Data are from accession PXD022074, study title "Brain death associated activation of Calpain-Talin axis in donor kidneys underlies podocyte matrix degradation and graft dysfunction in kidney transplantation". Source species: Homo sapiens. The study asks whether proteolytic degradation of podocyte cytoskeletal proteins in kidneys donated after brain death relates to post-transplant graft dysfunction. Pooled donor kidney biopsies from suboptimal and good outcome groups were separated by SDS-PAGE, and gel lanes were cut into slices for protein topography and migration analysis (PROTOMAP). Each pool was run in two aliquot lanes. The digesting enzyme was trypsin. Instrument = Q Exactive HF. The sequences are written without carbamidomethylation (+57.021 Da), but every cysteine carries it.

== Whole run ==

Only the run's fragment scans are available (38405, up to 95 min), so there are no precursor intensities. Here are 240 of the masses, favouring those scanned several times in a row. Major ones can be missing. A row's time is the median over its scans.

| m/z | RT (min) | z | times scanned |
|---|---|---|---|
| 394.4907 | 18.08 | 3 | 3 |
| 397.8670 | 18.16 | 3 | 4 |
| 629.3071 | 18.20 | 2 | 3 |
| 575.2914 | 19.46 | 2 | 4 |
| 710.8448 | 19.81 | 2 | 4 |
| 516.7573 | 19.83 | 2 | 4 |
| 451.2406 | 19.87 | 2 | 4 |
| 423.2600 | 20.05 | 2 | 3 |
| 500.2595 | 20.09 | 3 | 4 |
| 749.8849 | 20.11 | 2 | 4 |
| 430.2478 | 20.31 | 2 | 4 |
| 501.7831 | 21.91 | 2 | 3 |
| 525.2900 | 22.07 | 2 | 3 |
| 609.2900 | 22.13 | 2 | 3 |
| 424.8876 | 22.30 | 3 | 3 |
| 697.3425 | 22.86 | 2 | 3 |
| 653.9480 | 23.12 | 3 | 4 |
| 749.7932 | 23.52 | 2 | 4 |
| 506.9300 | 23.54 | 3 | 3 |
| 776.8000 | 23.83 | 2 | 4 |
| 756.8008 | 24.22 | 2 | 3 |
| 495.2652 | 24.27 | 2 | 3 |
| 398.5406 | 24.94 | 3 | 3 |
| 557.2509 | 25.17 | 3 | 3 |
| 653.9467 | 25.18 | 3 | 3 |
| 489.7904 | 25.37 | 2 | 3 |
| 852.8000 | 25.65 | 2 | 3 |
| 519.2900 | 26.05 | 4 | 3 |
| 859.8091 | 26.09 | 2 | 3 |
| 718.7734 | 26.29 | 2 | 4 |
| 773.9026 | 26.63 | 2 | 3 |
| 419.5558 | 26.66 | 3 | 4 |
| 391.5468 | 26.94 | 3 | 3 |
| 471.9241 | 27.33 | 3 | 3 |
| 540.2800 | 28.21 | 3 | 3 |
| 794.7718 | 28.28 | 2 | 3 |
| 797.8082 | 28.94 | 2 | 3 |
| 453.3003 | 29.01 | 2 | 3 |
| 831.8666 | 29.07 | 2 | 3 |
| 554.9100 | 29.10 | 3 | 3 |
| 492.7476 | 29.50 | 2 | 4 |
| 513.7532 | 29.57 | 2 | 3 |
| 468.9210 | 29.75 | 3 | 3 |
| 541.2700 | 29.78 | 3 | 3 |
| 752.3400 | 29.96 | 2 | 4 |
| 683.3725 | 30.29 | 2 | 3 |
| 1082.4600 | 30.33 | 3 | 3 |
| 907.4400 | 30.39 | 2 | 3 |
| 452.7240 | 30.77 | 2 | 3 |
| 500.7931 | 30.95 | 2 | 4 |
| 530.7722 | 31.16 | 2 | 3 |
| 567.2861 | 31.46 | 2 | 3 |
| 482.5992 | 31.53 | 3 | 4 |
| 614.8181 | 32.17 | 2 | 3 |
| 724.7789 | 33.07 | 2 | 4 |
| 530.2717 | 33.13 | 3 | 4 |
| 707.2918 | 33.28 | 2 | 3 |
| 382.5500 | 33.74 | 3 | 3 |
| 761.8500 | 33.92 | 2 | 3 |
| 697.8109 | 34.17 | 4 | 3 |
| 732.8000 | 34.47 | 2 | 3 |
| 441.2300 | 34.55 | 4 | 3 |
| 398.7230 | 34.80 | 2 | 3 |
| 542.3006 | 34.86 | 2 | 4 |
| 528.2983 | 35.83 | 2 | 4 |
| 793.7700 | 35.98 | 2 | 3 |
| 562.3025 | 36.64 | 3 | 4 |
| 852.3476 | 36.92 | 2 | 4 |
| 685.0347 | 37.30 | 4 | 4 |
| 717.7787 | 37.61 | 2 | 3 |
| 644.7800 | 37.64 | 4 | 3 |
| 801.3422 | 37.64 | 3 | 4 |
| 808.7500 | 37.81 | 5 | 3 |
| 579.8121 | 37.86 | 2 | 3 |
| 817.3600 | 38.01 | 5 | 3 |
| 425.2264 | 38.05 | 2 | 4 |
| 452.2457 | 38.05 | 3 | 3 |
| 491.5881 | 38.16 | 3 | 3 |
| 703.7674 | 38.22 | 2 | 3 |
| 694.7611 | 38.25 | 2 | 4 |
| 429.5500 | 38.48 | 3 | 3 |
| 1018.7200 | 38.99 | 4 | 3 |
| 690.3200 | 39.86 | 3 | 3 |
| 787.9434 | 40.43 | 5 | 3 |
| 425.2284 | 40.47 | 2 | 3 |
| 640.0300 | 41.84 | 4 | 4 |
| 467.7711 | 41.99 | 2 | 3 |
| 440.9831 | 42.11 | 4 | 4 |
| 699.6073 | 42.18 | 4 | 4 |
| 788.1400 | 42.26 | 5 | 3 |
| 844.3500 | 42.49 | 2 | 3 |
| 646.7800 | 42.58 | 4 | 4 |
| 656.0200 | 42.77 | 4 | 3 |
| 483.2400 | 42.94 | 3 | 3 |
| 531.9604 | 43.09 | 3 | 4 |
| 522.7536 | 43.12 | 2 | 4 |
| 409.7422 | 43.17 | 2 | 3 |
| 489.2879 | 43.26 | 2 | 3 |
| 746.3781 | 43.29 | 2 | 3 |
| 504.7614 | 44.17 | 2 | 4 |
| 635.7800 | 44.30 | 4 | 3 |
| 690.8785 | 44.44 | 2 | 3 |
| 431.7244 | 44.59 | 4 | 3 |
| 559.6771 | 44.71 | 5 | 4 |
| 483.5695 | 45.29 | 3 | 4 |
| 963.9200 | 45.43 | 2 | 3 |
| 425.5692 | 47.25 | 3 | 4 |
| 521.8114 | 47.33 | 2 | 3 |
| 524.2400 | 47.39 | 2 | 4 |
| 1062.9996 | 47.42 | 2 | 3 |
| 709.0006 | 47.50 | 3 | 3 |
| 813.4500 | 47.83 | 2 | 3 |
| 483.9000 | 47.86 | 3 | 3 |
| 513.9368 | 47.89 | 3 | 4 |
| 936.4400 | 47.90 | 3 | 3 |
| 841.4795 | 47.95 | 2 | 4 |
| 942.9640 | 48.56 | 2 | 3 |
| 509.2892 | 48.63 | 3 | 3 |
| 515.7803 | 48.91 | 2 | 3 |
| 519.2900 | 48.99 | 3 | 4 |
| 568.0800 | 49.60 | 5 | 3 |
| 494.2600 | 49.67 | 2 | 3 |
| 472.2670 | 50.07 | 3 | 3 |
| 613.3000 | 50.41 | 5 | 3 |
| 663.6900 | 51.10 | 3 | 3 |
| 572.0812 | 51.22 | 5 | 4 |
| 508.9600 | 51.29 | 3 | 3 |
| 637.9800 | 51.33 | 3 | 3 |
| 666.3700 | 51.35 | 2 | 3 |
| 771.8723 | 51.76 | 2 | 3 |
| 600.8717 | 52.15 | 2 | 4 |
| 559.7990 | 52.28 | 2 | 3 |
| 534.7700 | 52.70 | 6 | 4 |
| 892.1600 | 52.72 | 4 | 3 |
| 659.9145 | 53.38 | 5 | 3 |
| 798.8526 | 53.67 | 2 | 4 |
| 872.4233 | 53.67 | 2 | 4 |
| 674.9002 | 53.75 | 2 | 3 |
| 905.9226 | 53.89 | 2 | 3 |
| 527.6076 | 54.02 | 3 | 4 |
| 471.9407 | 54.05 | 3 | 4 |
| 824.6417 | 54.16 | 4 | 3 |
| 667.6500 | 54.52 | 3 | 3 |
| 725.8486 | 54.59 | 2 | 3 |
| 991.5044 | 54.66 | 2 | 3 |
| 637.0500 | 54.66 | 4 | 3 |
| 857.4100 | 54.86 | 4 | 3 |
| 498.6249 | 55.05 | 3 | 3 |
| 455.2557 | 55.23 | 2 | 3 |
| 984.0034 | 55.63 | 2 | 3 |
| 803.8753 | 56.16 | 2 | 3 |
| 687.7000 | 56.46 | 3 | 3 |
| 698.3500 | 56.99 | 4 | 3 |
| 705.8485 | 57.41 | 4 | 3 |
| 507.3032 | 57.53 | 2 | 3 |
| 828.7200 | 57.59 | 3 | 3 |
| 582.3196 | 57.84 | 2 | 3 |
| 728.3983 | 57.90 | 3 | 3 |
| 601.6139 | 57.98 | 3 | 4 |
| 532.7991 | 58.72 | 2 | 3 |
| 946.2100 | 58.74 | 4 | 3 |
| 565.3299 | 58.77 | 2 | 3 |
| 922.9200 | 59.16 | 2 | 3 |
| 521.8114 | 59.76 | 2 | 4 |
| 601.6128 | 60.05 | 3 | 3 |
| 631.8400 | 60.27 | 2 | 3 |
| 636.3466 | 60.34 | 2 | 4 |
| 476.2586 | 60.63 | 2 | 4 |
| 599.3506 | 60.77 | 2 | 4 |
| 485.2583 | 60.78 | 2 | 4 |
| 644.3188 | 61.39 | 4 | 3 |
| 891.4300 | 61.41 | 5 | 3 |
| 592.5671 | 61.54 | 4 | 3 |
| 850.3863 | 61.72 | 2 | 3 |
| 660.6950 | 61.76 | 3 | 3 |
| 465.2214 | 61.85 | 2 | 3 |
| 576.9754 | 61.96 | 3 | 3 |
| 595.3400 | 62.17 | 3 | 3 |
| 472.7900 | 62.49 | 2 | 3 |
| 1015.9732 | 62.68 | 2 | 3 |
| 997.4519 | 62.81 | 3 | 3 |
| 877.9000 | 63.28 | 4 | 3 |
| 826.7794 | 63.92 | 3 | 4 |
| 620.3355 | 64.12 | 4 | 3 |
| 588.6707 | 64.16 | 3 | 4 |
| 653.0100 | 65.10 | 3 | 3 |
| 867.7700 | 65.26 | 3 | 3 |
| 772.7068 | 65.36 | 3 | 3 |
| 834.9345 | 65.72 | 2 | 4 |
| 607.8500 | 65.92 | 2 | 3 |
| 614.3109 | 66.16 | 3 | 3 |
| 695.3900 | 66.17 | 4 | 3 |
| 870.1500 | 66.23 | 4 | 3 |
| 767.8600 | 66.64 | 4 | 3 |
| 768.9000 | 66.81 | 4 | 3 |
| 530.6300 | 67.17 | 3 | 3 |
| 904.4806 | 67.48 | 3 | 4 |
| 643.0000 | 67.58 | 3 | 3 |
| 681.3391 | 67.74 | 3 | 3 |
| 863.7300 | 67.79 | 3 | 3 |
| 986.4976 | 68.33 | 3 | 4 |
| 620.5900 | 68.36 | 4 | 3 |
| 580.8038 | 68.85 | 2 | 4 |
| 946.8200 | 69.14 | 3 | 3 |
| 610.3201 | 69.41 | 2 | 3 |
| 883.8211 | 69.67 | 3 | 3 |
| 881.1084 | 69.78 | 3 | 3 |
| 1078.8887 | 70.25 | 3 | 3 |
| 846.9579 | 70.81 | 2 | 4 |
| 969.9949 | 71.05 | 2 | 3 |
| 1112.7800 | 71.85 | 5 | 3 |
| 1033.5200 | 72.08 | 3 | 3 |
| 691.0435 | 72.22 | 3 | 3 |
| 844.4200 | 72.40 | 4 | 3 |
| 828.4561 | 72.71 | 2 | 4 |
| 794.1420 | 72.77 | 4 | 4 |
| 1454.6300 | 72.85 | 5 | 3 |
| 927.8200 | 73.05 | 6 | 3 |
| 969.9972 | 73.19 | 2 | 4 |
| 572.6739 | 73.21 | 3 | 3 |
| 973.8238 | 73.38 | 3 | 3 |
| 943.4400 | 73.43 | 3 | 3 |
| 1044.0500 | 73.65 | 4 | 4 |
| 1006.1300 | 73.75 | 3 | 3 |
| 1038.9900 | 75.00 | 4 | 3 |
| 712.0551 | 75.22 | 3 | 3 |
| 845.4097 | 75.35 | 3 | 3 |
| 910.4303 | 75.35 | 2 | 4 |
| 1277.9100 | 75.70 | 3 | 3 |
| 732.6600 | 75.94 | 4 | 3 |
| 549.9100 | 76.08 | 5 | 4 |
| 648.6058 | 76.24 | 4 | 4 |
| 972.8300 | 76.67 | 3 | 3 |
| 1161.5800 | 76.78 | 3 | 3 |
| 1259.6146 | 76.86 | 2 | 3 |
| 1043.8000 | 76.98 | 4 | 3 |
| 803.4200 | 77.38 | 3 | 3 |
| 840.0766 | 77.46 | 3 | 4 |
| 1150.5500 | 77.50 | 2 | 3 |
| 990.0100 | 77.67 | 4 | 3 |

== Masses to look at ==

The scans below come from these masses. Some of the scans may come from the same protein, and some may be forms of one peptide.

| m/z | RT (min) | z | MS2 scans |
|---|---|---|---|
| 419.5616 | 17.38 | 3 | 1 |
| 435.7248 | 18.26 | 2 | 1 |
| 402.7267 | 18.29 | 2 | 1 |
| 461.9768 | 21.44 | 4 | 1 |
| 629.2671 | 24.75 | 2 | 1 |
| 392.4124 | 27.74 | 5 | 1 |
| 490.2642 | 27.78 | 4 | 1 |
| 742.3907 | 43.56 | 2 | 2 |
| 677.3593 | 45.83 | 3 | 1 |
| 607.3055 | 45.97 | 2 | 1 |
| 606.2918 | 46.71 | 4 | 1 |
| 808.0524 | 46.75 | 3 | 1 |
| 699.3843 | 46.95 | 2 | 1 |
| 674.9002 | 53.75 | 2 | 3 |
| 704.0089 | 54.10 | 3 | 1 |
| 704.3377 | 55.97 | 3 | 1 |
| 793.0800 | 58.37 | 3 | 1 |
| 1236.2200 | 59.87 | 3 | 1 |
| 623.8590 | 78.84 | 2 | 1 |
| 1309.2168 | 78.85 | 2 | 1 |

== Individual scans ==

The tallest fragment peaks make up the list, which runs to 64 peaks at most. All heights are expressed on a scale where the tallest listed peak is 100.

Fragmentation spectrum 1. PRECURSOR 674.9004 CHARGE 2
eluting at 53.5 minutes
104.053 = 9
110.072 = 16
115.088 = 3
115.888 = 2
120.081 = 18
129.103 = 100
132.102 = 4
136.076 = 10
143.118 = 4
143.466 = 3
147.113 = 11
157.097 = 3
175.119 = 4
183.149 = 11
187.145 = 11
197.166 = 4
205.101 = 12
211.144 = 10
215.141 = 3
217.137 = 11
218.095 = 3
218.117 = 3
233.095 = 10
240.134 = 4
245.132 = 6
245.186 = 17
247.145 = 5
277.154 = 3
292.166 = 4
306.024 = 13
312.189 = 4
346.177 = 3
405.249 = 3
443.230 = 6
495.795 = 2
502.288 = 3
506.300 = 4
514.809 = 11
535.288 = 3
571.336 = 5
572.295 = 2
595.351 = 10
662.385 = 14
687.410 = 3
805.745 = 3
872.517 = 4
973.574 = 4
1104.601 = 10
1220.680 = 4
Ranking:
- KYLEKPITMLL, 99%
Ions assigned: 245.186 y2; 662.385 b5; 1104.601 b9; 136.076 immonium Y; 104.053 immonium M; 443.230 internal PITM; 1220.680 y10; 973.574 b8; 872.517 b7; 312.189 internal PIT; 132.102 y1; 292.166 b2; 405.249 b3; 687.410 y6; 346.177 internal ITM

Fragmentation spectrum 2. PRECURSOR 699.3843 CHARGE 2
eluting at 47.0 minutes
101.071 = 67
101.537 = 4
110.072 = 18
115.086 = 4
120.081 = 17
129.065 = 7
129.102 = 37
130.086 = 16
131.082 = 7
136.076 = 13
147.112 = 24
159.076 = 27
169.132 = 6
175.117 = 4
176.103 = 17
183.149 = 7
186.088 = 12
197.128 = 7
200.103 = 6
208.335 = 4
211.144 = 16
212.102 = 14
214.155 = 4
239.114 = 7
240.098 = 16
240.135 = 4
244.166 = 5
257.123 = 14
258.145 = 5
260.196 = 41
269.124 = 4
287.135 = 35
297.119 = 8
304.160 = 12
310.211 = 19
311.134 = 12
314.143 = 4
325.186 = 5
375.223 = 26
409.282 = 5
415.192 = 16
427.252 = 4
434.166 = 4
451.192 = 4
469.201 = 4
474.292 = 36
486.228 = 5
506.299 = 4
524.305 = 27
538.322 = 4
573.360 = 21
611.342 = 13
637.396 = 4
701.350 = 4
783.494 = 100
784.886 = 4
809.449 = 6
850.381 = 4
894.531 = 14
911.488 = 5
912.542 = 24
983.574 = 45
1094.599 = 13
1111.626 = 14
Ranking:
- TGQQAEPLVVDLK, 99%
Ions assigned: 783.494 y7; 101.071 immonium Q; 983.574 y9; 260.196 y2; 129.102 y1-H2O; 474.292 y4; 287.135 b3; 524.305 internal PLVVD; 159.076 b2; 375.223 y3; 912.542 y8; 147.112 y1; 573.360 y5; 310.211 internal PLV; 130.086 y1-NH3; 211.144 internal PL; 415.192 b4; 894.531 y8-H2O; 257.123 internal QQ; 1111.626 y10; 1094.599 y10-NH3; 611.342 y11-H2O++; 186.088 internal GQ; 183.149 internal PL-CO; 131.082 a2; 200.103 internal QA; 486.228 b5; 409.282 internal PLVV; 427.252 internal LVVD; 314.143 internal GQQ; 469.201 b5-NH3; 269.124 b3-H2O

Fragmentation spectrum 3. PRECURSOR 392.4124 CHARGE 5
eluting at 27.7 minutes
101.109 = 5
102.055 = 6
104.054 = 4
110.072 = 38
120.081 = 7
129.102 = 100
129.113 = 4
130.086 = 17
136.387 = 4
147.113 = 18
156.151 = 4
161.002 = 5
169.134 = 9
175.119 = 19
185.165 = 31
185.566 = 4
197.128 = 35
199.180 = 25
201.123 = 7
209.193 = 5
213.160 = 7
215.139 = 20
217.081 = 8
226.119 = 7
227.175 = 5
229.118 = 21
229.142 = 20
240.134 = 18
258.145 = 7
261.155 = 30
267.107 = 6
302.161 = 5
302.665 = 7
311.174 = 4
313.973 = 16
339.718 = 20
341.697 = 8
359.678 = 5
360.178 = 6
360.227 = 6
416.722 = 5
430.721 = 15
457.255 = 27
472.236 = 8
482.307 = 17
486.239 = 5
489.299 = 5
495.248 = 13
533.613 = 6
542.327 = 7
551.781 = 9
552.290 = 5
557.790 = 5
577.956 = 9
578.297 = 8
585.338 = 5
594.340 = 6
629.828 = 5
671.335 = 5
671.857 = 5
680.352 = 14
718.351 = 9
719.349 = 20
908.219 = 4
Ranking:
- IIDEKTGVIEHEHPVNK, 99%
Ions assigned: 129.102 y1-H2O; 110.072 immonium H; 261.155 y2; 199.180 a2; 229.142 y4++; 147.113 y1; 240.134 internal TGV-H2O; 130.086 y1-NH3; 430.721 y7++; 680.352 y12++; 495.248 y8++; 577.956 y15+++; 551.781 y9++; 341.697 b6-H2O++; 258.145 internal TGV; 533.613 b14+++; 594.340 y5; 360.227 y3; 102.055 immonium E; 227.175 b2; 629.828 y11++; 486.239 y8-H2O++; 101.109 immonium K; 311.174 internal PVN

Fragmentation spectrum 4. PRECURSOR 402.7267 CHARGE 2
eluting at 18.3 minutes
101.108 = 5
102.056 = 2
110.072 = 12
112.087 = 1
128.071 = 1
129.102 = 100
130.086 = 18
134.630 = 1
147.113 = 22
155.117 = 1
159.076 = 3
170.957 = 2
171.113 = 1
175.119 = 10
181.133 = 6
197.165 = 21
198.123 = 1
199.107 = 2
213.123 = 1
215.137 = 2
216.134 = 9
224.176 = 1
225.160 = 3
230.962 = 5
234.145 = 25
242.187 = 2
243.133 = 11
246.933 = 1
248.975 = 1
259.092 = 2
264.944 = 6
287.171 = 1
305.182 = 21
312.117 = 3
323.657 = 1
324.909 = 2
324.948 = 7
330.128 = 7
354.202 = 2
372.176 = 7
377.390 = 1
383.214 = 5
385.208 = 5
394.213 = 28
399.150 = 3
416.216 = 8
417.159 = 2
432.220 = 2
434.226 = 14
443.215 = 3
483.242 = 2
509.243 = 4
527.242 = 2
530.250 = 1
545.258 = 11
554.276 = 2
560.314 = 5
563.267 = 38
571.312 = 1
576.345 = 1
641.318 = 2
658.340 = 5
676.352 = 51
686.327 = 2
Ranking:
- KIEEASK, 99%
Ions assigned: 129.102 y1-H2O; 676.352 y6; 563.267 y5; 394.213 parent-NH3++; 234.145 y2; 147.113 y1; 305.182 y3; 130.086 y1-NH3; 434.226 y4; 545.258 y5-H2O; 243.133 internal IE; 216.134 y2-H2O; 416.216 y4-H2O; 330.128 internal EEA; 372.176 internal IEE; 101.108 a1; 658.340 b6; 312.117 internal EEA-H2O; 159.076 internal AS; 225.160 b2-NH3; 443.215 internal IEEA; 259.092 internal EE; 215.137 internal IE-CO; 354.202 b3-NH3; 483.242 b4-NH3; 417.159 internal EEAS; 102.056 immonium E; 641.318 b6-NH3; 242.187 b2; 224.176 b2-H2O; 571.312 b5; 287.171 y3-H2O

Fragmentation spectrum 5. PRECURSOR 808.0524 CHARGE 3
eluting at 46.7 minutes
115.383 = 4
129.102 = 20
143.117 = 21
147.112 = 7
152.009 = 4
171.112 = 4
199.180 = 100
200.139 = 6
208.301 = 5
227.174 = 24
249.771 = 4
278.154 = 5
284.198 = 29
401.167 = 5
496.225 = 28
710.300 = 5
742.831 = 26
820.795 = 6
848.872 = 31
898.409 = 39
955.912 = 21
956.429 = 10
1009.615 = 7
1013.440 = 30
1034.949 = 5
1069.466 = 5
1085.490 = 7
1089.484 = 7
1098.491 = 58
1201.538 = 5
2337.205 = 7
Ranking:
- LIGIDDVPDARGDKMSQDSMMK, 99%
Ions assigned: 199.180 a2; 1098.491 y20++; 898.409 y16++; 848.872 y15++; 1013.440 y18++; 284.198 b3; 496.225 y4; 742.831 y13++; 227.174 b2; 143.117 internal IG-CO; 955.912 y17++; 129.102 y1-H2O; 1089.484 y20-H2O++; 1085.490 y9; 147.112 y1; 401.167 internal GIDD; 278.154 y2; 171.112 internal IG

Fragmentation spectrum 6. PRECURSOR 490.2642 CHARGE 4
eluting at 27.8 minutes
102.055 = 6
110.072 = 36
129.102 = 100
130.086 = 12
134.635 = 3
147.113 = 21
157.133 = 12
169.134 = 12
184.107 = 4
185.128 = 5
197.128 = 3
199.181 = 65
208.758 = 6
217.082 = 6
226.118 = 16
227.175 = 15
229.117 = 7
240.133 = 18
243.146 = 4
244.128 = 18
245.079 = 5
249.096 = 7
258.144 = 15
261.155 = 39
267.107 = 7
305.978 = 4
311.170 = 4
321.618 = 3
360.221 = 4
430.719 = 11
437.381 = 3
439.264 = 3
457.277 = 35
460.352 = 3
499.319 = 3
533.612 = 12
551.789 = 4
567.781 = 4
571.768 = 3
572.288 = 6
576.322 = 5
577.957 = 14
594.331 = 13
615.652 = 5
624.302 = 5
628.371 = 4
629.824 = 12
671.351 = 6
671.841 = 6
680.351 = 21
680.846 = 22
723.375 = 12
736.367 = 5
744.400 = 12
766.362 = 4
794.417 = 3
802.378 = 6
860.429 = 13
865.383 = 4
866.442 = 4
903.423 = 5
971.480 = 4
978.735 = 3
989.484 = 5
Same neutral mass as scan 3, in a different charge state and at about the same time. The peaks in common include that scan's y2, y3, y5, y7++, y9++, y11++, y12++ and y15+++.
Ranking:
- IIDEKTGVIEHEHPVNK, 99%
Ions assigned: 129.102 y1-H2O; 199.181 a2; 261.155 y2; 110.072 immonium H; 457.277 y4; 680.846 y12++ isotope; 147.113 y1; 680.351 y12++; 240.133 internal EK-H2O; 244.128 y2-NH3; 258.144 internal EK; 227.175 b2; 577.957 y15+++; 860.429 y7; 594.331 y5; 629.824 y11++; 533.612 b14+++; 169.134 internal PV-CO; 130.086 y1-NH3; 744.400 y13++; 723.375 y6; 430.719 y7++; 249.096 internal EH-H2O; 229.117 internal ID; 267.107 internal EH; 671.351 y12-H2O++; 671.841 y12-NH3++; 102.055 immonium E; 615.652 y16+++; 989.484 y8; 243.146 y2-H2O; 971.480 y8-H2O; 866.442 y15++; 551.789 y9++; 311.170 internal PVN; 360.221 y3; 197.128 internal PV; 439.264 y4-H2O

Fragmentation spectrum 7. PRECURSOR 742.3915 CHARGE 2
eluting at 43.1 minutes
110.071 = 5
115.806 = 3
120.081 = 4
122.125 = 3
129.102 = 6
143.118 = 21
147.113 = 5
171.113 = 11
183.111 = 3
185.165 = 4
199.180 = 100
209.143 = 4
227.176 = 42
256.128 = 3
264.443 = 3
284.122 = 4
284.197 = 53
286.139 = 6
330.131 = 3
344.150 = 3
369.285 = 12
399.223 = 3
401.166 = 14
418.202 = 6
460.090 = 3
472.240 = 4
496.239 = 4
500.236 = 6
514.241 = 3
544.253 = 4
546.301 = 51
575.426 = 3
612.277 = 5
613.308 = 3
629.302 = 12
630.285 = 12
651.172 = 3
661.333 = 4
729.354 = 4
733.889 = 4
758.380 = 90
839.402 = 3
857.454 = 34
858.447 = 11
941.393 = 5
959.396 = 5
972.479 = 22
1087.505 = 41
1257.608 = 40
Against scan 5, this peptide measures about 938.37 Da lighter. Recurring here: scan 5's b2, b3 and y1. Moved by the same mass, divided by the ion's charge: that scan's y18++ to 544.253 (y10++ here), y20++ to 629.302 (y12++ here).
Ranking:
- LIGIDDVPDARGDK, 99%
Ions assigned: 199.180 a2; 758.380 y7; 284.197 b3; 546.301 y5; 227.176 b2; 1087.505 y10; 1257.608 y12; 857.454 y8; 972.479 y9; 143.118 internal IG-CO; 401.166 internal GIDD; 629.302 y12++; 171.113 internal IG; 129.102 y1-H2O; 286.139 internal GID; 612.277 internal PDARGD; 147.113 y1; 284.122 internal PDA; 544.253 y10++; 661.333 y6; 330.131 internal DDV; 399.223 internal IGID

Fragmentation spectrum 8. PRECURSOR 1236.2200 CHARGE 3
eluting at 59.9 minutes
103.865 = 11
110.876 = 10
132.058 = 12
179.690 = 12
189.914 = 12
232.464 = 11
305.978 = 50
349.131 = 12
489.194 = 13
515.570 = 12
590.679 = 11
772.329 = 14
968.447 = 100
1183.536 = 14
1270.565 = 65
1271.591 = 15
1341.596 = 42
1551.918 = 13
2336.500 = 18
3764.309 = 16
Ranking:
- STDNAFENPFFKDSFGSSQASVASSQPVSSEMYR isolated at M+2, 40%
- STDNAFEN[Deamidated]PFFKDSFGSSQASVASSQPVSSEMYR isolated at M+1, 15%
- other, 45%
Ions assigned (top candidate): 968.447 y8; 1270.565 y11; 1341.596 y12; 772.329 y6; 1183.536 y10; 489.194 b5

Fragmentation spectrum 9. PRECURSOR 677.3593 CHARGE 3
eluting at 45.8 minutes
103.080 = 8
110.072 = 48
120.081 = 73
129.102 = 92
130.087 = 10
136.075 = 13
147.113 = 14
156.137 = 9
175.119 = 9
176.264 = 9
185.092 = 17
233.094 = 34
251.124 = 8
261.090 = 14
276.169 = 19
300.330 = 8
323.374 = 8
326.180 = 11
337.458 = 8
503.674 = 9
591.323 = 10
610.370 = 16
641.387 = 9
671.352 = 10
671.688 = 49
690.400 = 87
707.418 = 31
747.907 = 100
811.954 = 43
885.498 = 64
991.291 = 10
Ranking:
- EMFKDFQLRQPPAVPAR, 90%
Ions assigned: 747.907 y13++; 690.400 y12++; 120.081 immonium F; 885.498 y15++; 671.688 parent-NH3+++; 811.954 y14++; 233.094 a2; 707.418 y7; 276.169 internal FK; 610.370 y6; 261.090 b2; 326.180 y3-NH3; 671.352 parent-H2O+++; 175.119 y1

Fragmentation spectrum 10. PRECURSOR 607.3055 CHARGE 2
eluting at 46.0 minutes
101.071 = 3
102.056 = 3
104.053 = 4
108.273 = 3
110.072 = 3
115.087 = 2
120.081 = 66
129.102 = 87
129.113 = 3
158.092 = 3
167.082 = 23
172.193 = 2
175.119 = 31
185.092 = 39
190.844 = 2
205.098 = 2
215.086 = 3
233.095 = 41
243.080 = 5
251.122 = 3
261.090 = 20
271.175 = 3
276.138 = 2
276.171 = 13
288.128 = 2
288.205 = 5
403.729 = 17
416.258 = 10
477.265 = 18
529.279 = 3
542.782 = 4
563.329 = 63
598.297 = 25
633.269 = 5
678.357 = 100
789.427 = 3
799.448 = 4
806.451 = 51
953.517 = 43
Against scan 9, the neutral mass is about 816.46 Da lighter. Recurring here: scan 9's b2 and y1. Moved by the same mass, divided by the ion's charge: scan 9's y14++ to 403.729 (y6++ here), y15++ to 477.265 (y7++ here).
Ranking:
- EMFKDFQLR, 99%
Ions assigned: 678.357 y5; 120.081 immonium F; 563.329 y4; 806.451 y6; 953.517 y7; 233.095 a2; 175.119 y1; 598.297 parent-H2O++; 261.090 b2; 477.265 y7++; 403.729 y6++; 276.171 internal FK; 416.258 y3; 243.080 b2-H2O; 288.205 y2; 633.269 b5-H2O; 542.782 y8++; 104.053 immonium M; 101.071 immonium Q; 102.056 a1; 789.427 y6-NH3; 129.113 immonium R; 158.092 y1-NH3; 271.175 y2-NH3

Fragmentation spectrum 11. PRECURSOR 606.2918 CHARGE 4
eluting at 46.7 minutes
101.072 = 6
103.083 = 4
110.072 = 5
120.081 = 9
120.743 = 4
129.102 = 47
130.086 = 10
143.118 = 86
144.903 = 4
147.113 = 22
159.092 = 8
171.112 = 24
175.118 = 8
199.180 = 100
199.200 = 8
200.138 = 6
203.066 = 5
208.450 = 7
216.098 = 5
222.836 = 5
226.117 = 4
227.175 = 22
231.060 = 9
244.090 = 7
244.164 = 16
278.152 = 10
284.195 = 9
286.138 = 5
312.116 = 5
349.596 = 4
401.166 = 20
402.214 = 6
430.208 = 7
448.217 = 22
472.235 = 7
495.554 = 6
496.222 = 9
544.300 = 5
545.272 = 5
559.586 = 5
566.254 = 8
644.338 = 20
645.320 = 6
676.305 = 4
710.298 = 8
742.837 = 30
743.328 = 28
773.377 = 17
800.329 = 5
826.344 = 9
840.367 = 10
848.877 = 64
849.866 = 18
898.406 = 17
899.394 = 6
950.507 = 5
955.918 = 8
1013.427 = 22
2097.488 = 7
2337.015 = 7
Same neutral mass as scan 5, at another charge and at about the same time. Recurring here: scan 5's y1, y2, y4, y13++, y15++, y16++, y17++ and y18++.
Ranking:
- LIGIDDVPDARGDKMSQDSMMK, 99%
Ions assigned: 199.180 a2; 143.118 internal IG-CO; 848.877 y15++; 129.102 y1-H2O; 742.837 y13++; 171.112 internal IG; 1013.427 y18++; 227.175 b2; 147.113 y1; 401.166 internal GIDD; 898.406 y16++; 840.367 y15-NH3++; 130.086 y1-NH3; 278.152 y2; 231.060 internal DD; 826.344 y7; 284.195 b3; 496.222 y4; 566.254 y15+++; 955.918 y17++; 244.090 internal QD; 495.554 y13+++; 101.072 immonium Q; 216.098 internal SQ; 203.066 internal DS; 286.138 internal GID

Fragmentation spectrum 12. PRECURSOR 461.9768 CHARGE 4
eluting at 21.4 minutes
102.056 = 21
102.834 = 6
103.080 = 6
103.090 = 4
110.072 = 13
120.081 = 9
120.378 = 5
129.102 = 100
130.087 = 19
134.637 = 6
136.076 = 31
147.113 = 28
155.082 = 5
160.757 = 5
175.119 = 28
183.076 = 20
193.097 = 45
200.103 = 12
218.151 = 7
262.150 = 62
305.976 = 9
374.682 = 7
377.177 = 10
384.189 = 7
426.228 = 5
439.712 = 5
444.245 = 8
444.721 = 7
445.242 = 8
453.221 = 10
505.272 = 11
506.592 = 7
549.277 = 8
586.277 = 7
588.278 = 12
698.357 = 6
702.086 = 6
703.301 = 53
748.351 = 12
Ranking:
- AQEANRLNAENEKDSR, 90%
Ions assigned: 262.150 y2; 175.119 y1; 102.056 immonium E; 183.076 b2-NH3; 200.103 b2; 748.351 y6; 505.272 y4; 377.177 y3; 374.682 y6++

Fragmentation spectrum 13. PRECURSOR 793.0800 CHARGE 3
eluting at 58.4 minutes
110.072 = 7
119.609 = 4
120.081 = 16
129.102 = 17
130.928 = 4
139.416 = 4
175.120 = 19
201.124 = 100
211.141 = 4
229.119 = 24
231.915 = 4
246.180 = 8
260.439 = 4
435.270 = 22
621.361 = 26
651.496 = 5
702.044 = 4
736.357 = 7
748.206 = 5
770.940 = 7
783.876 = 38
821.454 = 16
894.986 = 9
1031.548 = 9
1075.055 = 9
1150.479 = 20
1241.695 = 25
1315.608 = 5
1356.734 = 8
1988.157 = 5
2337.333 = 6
Ranking:
- DISSDAFTALDPLGDKEIKDVK, 90%
Ions assigned: 201.124 a2; 621.361 y11++; 1241.695 y11; 229.119 b2; 129.102 y1-H2O; 821.454 y15++; 120.081 immonium F; 1075.055 y20++; 894.986 y16++; 1031.548 y19++; 1356.734 y12; 246.180 y2; 770.940 y14++

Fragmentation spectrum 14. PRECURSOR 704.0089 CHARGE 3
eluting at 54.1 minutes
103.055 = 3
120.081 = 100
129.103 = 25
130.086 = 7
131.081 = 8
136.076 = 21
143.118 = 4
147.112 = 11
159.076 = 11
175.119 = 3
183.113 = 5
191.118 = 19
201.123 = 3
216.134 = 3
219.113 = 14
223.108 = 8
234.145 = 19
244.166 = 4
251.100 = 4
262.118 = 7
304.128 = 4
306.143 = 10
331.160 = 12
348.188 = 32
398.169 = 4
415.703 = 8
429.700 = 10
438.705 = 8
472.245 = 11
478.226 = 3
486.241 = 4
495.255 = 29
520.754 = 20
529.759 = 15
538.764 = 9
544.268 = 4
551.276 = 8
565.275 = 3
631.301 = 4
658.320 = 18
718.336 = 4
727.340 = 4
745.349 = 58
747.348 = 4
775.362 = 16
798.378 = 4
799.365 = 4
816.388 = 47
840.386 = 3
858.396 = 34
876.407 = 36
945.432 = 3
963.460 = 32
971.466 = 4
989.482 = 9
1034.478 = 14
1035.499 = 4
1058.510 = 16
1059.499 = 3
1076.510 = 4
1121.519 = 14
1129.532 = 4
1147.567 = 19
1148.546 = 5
Ranking:
- KGEQTSSGTLSAFASYFNSK, 99%
Ions assigned: 120.081 immonium F; 745.349 y6; 816.388 y7; 876.407 b9; 858.396 b9-H2O; 348.188 y3; 963.460 y8; 495.255 y4; 129.103 y1-H2O; 136.076 immonium Y; 1147.567 b12; 191.118 internal AF-CO; 234.145 y2; 658.320 y5; 1058.510 b11-H2O; 775.362 b8; 529.759 b11-H2O++; 219.113 internal AF; 1121.519 y10; 1034.478 y9; 331.160 y3-NH3; 147.112 y1; 159.076 internal GT; 306.143 internal SAF; 429.700 b9-H2O++; 989.482 b10; 538.764 b11++; 131.081 internal GT-CO; 438.705 b9++; 223.108 internal SY-CO; 130.086 y1-NH3; 262.118 internal FN; 183.113 internal LS-H2O; 544.268 b5; 1129.532 b12-H2O; 718.336 b7; 1076.510 b11; 251.100 internal SY; 486.241 b10-H2O++; 727.340 y6-H2O; 798.378 y7-H2O; 799.365 y7-NH3; 398.169 internal SYF; 971.466 b10-H2O; 631.301 b6; 478.226 y4-NH3; 1059.499 b11-NH3; 216.134 y2-H2O; 945.432 y8-H2O; 201.123 internal LS; 565.275 b12-H2O++

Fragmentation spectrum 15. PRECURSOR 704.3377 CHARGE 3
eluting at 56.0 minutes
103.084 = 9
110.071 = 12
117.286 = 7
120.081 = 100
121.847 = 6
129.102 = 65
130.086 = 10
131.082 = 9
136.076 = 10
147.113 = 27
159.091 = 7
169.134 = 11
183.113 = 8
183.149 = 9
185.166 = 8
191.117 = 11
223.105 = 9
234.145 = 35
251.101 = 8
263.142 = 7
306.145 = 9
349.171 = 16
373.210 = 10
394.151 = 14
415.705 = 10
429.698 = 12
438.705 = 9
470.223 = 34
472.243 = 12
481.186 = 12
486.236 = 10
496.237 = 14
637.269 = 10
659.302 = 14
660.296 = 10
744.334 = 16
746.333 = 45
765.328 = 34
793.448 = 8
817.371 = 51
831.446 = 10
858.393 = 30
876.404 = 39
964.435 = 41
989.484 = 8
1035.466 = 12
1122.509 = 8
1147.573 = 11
Against scan 14, this peptide measures about 0.99 Da heavier. Recurring here: scan 14's b9, b9++, b10, y1 and y2. Shifted by that mass: scan 14's y3 to 349.171, y4 to 496.237, y5 to 659.302, y6 to 746.333, y7 to 817.371.
Ranking:
- KGEQTSSGTLSAFASYFN[Deamidated]SK, 99%
Ions assigned: 120.081 immonium F; 129.102 y1-H2O; 817.371 y7; 746.333 y6; 964.435 y8; 876.404 b9; 234.145 y2; 858.393 b9-H2O; 147.113 y1; 349.171 y3; 496.237 y4; 659.302 y5; 429.698 b9-H2O++; 1035.466 y9; 373.210 internal TLSA; 136.076 immonium Y; 130.086 y1-NH3; 438.705 b9++; 306.145 internal SAF; 989.484 b10; 1122.509 y10; 251.101 internal SY

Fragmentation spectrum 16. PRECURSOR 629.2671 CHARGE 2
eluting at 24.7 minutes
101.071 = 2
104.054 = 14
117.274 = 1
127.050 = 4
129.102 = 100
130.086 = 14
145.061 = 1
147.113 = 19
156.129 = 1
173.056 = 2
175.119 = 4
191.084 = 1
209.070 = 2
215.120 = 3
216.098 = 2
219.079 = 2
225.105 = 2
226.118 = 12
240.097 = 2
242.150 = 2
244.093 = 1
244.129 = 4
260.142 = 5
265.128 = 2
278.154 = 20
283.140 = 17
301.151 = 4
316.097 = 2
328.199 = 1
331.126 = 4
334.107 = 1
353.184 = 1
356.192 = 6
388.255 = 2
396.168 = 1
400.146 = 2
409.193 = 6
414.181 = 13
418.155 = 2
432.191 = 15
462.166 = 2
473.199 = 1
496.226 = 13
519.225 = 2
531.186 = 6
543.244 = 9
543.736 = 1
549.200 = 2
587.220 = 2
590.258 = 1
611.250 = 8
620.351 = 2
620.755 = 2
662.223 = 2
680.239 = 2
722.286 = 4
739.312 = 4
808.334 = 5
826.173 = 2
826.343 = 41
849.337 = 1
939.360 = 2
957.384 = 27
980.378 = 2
Relative to scan 5, the neutral mass is about 1164.62 Da lighter. The peaks in common include that scan's y1, y2 and y4.
Ranking:
- GDKMSQDSMMK, 99%
Ions assigned: 129.102 y1-H2O; 826.343 y7; 957.384 y8; 278.154 y2; 147.113 y1; 283.140 b3-H2O; 432.191 b4; 104.054 immonium M; 130.086 y1-NH3; 496.226 y4; 414.181 b4-H2O; 543.244 y9++; 611.250 y5; 409.193 y3; 260.142 y2-H2O; 808.334 y7-H2O; 301.151 b3; 244.129 internal DK; 722.286 y6-NH3; 739.312 y6; 331.126 internal SQD; 980.378 b9; 101.071 immonium Q; 519.225 b5; 418.155 internal SQDS; 462.166 internal MSQD; 173.056 b2; 316.097 internal DSM-H2O; 219.079 internal MS; 216.098 internal SQ; 620.755 parent-NH3++; 849.337 b8; 334.107 internal DSM; 191.084 internal MS-CO; 244.093 internal QD; 145.061 a2

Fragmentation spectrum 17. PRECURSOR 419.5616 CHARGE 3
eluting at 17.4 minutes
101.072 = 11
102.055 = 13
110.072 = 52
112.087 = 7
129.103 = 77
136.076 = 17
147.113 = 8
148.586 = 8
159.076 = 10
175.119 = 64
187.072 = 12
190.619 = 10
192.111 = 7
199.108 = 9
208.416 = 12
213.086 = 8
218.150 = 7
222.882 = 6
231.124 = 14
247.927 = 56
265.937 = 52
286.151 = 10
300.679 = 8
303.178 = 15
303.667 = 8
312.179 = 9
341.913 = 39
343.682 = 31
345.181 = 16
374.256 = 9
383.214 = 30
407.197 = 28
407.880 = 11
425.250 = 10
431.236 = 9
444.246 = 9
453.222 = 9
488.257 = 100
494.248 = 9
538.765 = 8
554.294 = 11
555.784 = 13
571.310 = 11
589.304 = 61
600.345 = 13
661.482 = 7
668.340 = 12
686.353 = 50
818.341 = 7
Ranking:
- KKGEQPTGQQR, 99%
Ions assigned: 488.257 y4; 129.103 b2++; 175.119 y1; 589.304 y5; 686.353 y6; 343.682 y6++; 303.178 y2; 102.055 immonium E; 555.784 y10-H2O++; 668.340 y6-H2O; 187.072 internal GE; 571.310 b5; 554.294 b5-NH3; 101.072 immonium Q; 425.250 b4-H2O; 159.076 internal TG; 286.151 y2-NH3; 431.236 y3; 199.108 internal PT; 112.087 immonium R-NH3

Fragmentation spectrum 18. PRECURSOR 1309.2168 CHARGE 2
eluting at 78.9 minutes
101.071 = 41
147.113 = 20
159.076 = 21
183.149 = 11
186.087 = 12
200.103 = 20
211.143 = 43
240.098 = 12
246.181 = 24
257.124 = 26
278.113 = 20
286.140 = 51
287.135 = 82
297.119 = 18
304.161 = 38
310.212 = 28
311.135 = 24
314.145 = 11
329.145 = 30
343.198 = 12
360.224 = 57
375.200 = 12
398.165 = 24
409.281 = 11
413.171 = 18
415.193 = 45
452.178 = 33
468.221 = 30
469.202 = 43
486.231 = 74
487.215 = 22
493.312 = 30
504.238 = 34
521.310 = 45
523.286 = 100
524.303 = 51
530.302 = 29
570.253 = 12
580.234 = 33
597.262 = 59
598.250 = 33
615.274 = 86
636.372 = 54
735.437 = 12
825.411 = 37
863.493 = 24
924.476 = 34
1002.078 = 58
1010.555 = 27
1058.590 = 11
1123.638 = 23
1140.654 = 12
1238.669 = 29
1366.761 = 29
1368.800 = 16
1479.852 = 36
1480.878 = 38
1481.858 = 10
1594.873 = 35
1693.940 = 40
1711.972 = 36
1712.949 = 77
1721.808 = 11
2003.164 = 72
Against scan 2, the neutral mass is about 1219.66 Da heavier. The peaks in common include scan 2's b2, b3, b4, b5 and y1. Shifted by that mass: that scan's y2 to 1479.852 (y12 here), y3 to 1594.873 (y13 here), y4 to 1693.940 (y14 here), y7 to 2003.164 (y17 here).
Ranking:
- TGQQAEPLVVDLKDLFQVIYNVK, 99%
Ions assigned: 523.286 y4; 615.274 b6; 287.135 b3; 486.231 b5; 2003.164 y17; 597.262 b6-H2O; 1002.078 y17++; 360.224 y3; 636.372 y5; 524.303 internal PLVVD; 415.193 b4; 211.143 internal PL; 469.202 b5-NH3; 101.071 immonium Q; 1693.940 y14; 825.411 b8; 1479.852 y12; 1594.873 y13; 924.476 b9; 598.250 b6-NH3; 329.145 internal QAE; 468.221 b5-H2O; 1366.761 y11; 1238.669 y10; 310.212 internal PLV; 1010.555 y8; 257.124 internal QQ; 246.181 y2; 398.165 b4-NH3; 311.135 internal QAE-H2O; 863.493 y7; 1123.638 y9; 159.076 b2; 278.113 internal YN; 200.103 internal QA; 147.113 y1; 343.198 y3-NH3; 375.200 internal FQV; 735.437 y6; 186.087 internal GQ; 183.149 internal PL-CO; 314.145 internal GQQ; 409.281 internal PLVV

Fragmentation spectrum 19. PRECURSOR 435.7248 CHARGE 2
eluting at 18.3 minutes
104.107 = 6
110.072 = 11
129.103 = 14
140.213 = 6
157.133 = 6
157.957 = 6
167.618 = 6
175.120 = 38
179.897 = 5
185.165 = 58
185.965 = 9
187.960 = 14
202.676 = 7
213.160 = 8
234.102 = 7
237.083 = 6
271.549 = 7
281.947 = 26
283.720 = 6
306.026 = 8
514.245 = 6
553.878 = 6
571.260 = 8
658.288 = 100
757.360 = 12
Ranking:
- IVSGSHDR, 99%
Ions assigned: 658.288 y6; 185.165 a2; 175.120 y1; 757.360 y7; 110.072 immonium H; 213.160 b2; 571.260 y5

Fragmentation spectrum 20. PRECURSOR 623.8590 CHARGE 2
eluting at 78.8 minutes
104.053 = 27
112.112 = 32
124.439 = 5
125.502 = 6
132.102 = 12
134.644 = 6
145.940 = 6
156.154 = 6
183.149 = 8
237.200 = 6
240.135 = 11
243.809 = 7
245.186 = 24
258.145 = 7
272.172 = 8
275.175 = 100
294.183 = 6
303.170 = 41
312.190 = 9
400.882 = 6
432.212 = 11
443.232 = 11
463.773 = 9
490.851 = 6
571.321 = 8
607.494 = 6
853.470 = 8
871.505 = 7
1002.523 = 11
Relative to scan 1, the neutral mass is about 102.08 Da lighter. Recurring here: scan 1's y1 and y2. Moved by the same mass: scan 1's b3 to 303.170 (b2 here), b9 to 1002.523 (b8 here).
Ranking:
- [Delta:H(2)C(2)]-YLEKPITMLL, 85%
- other, 15%
Ions assigned: 275.175 a2; 303.170 b2; 104.053 immonium M; 245.186 y2; 132.102 y1; 1002.523 b8; 443.232 internal PITM; 432.212 b3; 240.135 internal EK-H2O; 312.190 internal PIT; 463.773 y8-H2O++; 258.145 internal EK; 294.183 internal PIT-H2O

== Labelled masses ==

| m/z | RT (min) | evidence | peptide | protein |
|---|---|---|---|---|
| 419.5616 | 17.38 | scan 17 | KKGEQPTGQQR | PRCC |
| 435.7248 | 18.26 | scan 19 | IVSGSHDR | ATG16L1 |
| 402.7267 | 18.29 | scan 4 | KIEEASK | DAB2 |
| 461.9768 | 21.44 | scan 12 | AQEANRLNAENEKDSR | ATG16L1 |
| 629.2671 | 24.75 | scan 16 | GDKMSQDSMMK | DAB2 |
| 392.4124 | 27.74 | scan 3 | IIDEKTGVIEHEHPVNK | DAB2 |
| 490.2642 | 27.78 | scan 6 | IIDEKTGVIEHEHPVNK | DAB2 |
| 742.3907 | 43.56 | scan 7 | LIGIDDVPDARGDK | DAB2 |
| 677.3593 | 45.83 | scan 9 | EMFKDFQLRQPPAVPAR | DAB2 |
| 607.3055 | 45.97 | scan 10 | EMFKDFQLR | DAB2 |
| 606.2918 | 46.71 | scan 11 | LIGIDDVPDARGDKMSQDSMMK | DAB2 |
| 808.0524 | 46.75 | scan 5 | LIGIDDVPDARGDKMSQDSMMK | DAB2 |
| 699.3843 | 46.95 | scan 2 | TGQQAEPLVVDLK | DAB2 |
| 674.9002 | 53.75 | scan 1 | KYLEKPITMLL | DLAT |
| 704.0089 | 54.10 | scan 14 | KGEQTSSGTLSAFASYFNSK | DAB2 |
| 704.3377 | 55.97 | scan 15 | KGEQTSSGTLSAFASYFN[Deamidated]SK | DAB2 |
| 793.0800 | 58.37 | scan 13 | DISSDAFTALDPLGDKEIKDVK | DAB2 |
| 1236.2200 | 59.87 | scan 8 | STDNAFENPFFKDSFGSSQASVASSQPVSSEMYR isolated at M+2 (only a guess) | DAB2, if the peptide is right |
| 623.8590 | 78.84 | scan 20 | [Delta:H(2)C(2)]-YLEKPITMLL | DLAT |
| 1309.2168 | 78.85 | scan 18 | TGQQAEPLVVDLKDLFQVIYNVK | DAB2 |

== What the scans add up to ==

- Scans 1 and 20: 2 peptides of Dihydrolipoyllysine-residue acetyltransferase component of pyruvate dehydrogenase complex, mitochondrial (DLAT, P10515). These scans cover residues 637-647 of its 647 residues.
- Scans 2, 3, 4, 5, 6, 7, 9, 10, 11, 13, 14, 15, 16 and 18: 11 peptides of Disabled homolog 2 (DAB2, P98082). These scans cover residues 54-75, 104-120, 151-173, 181-187 and 631-689 of its 770 residues. Scan 8 may belong here too.
- Scans 12 and 19: 2 peptides of Autophagy-related protein 16-1 (ATG16L1, Q676U5). These scans cover residues 199-214 and 423-430 of its 607 residues.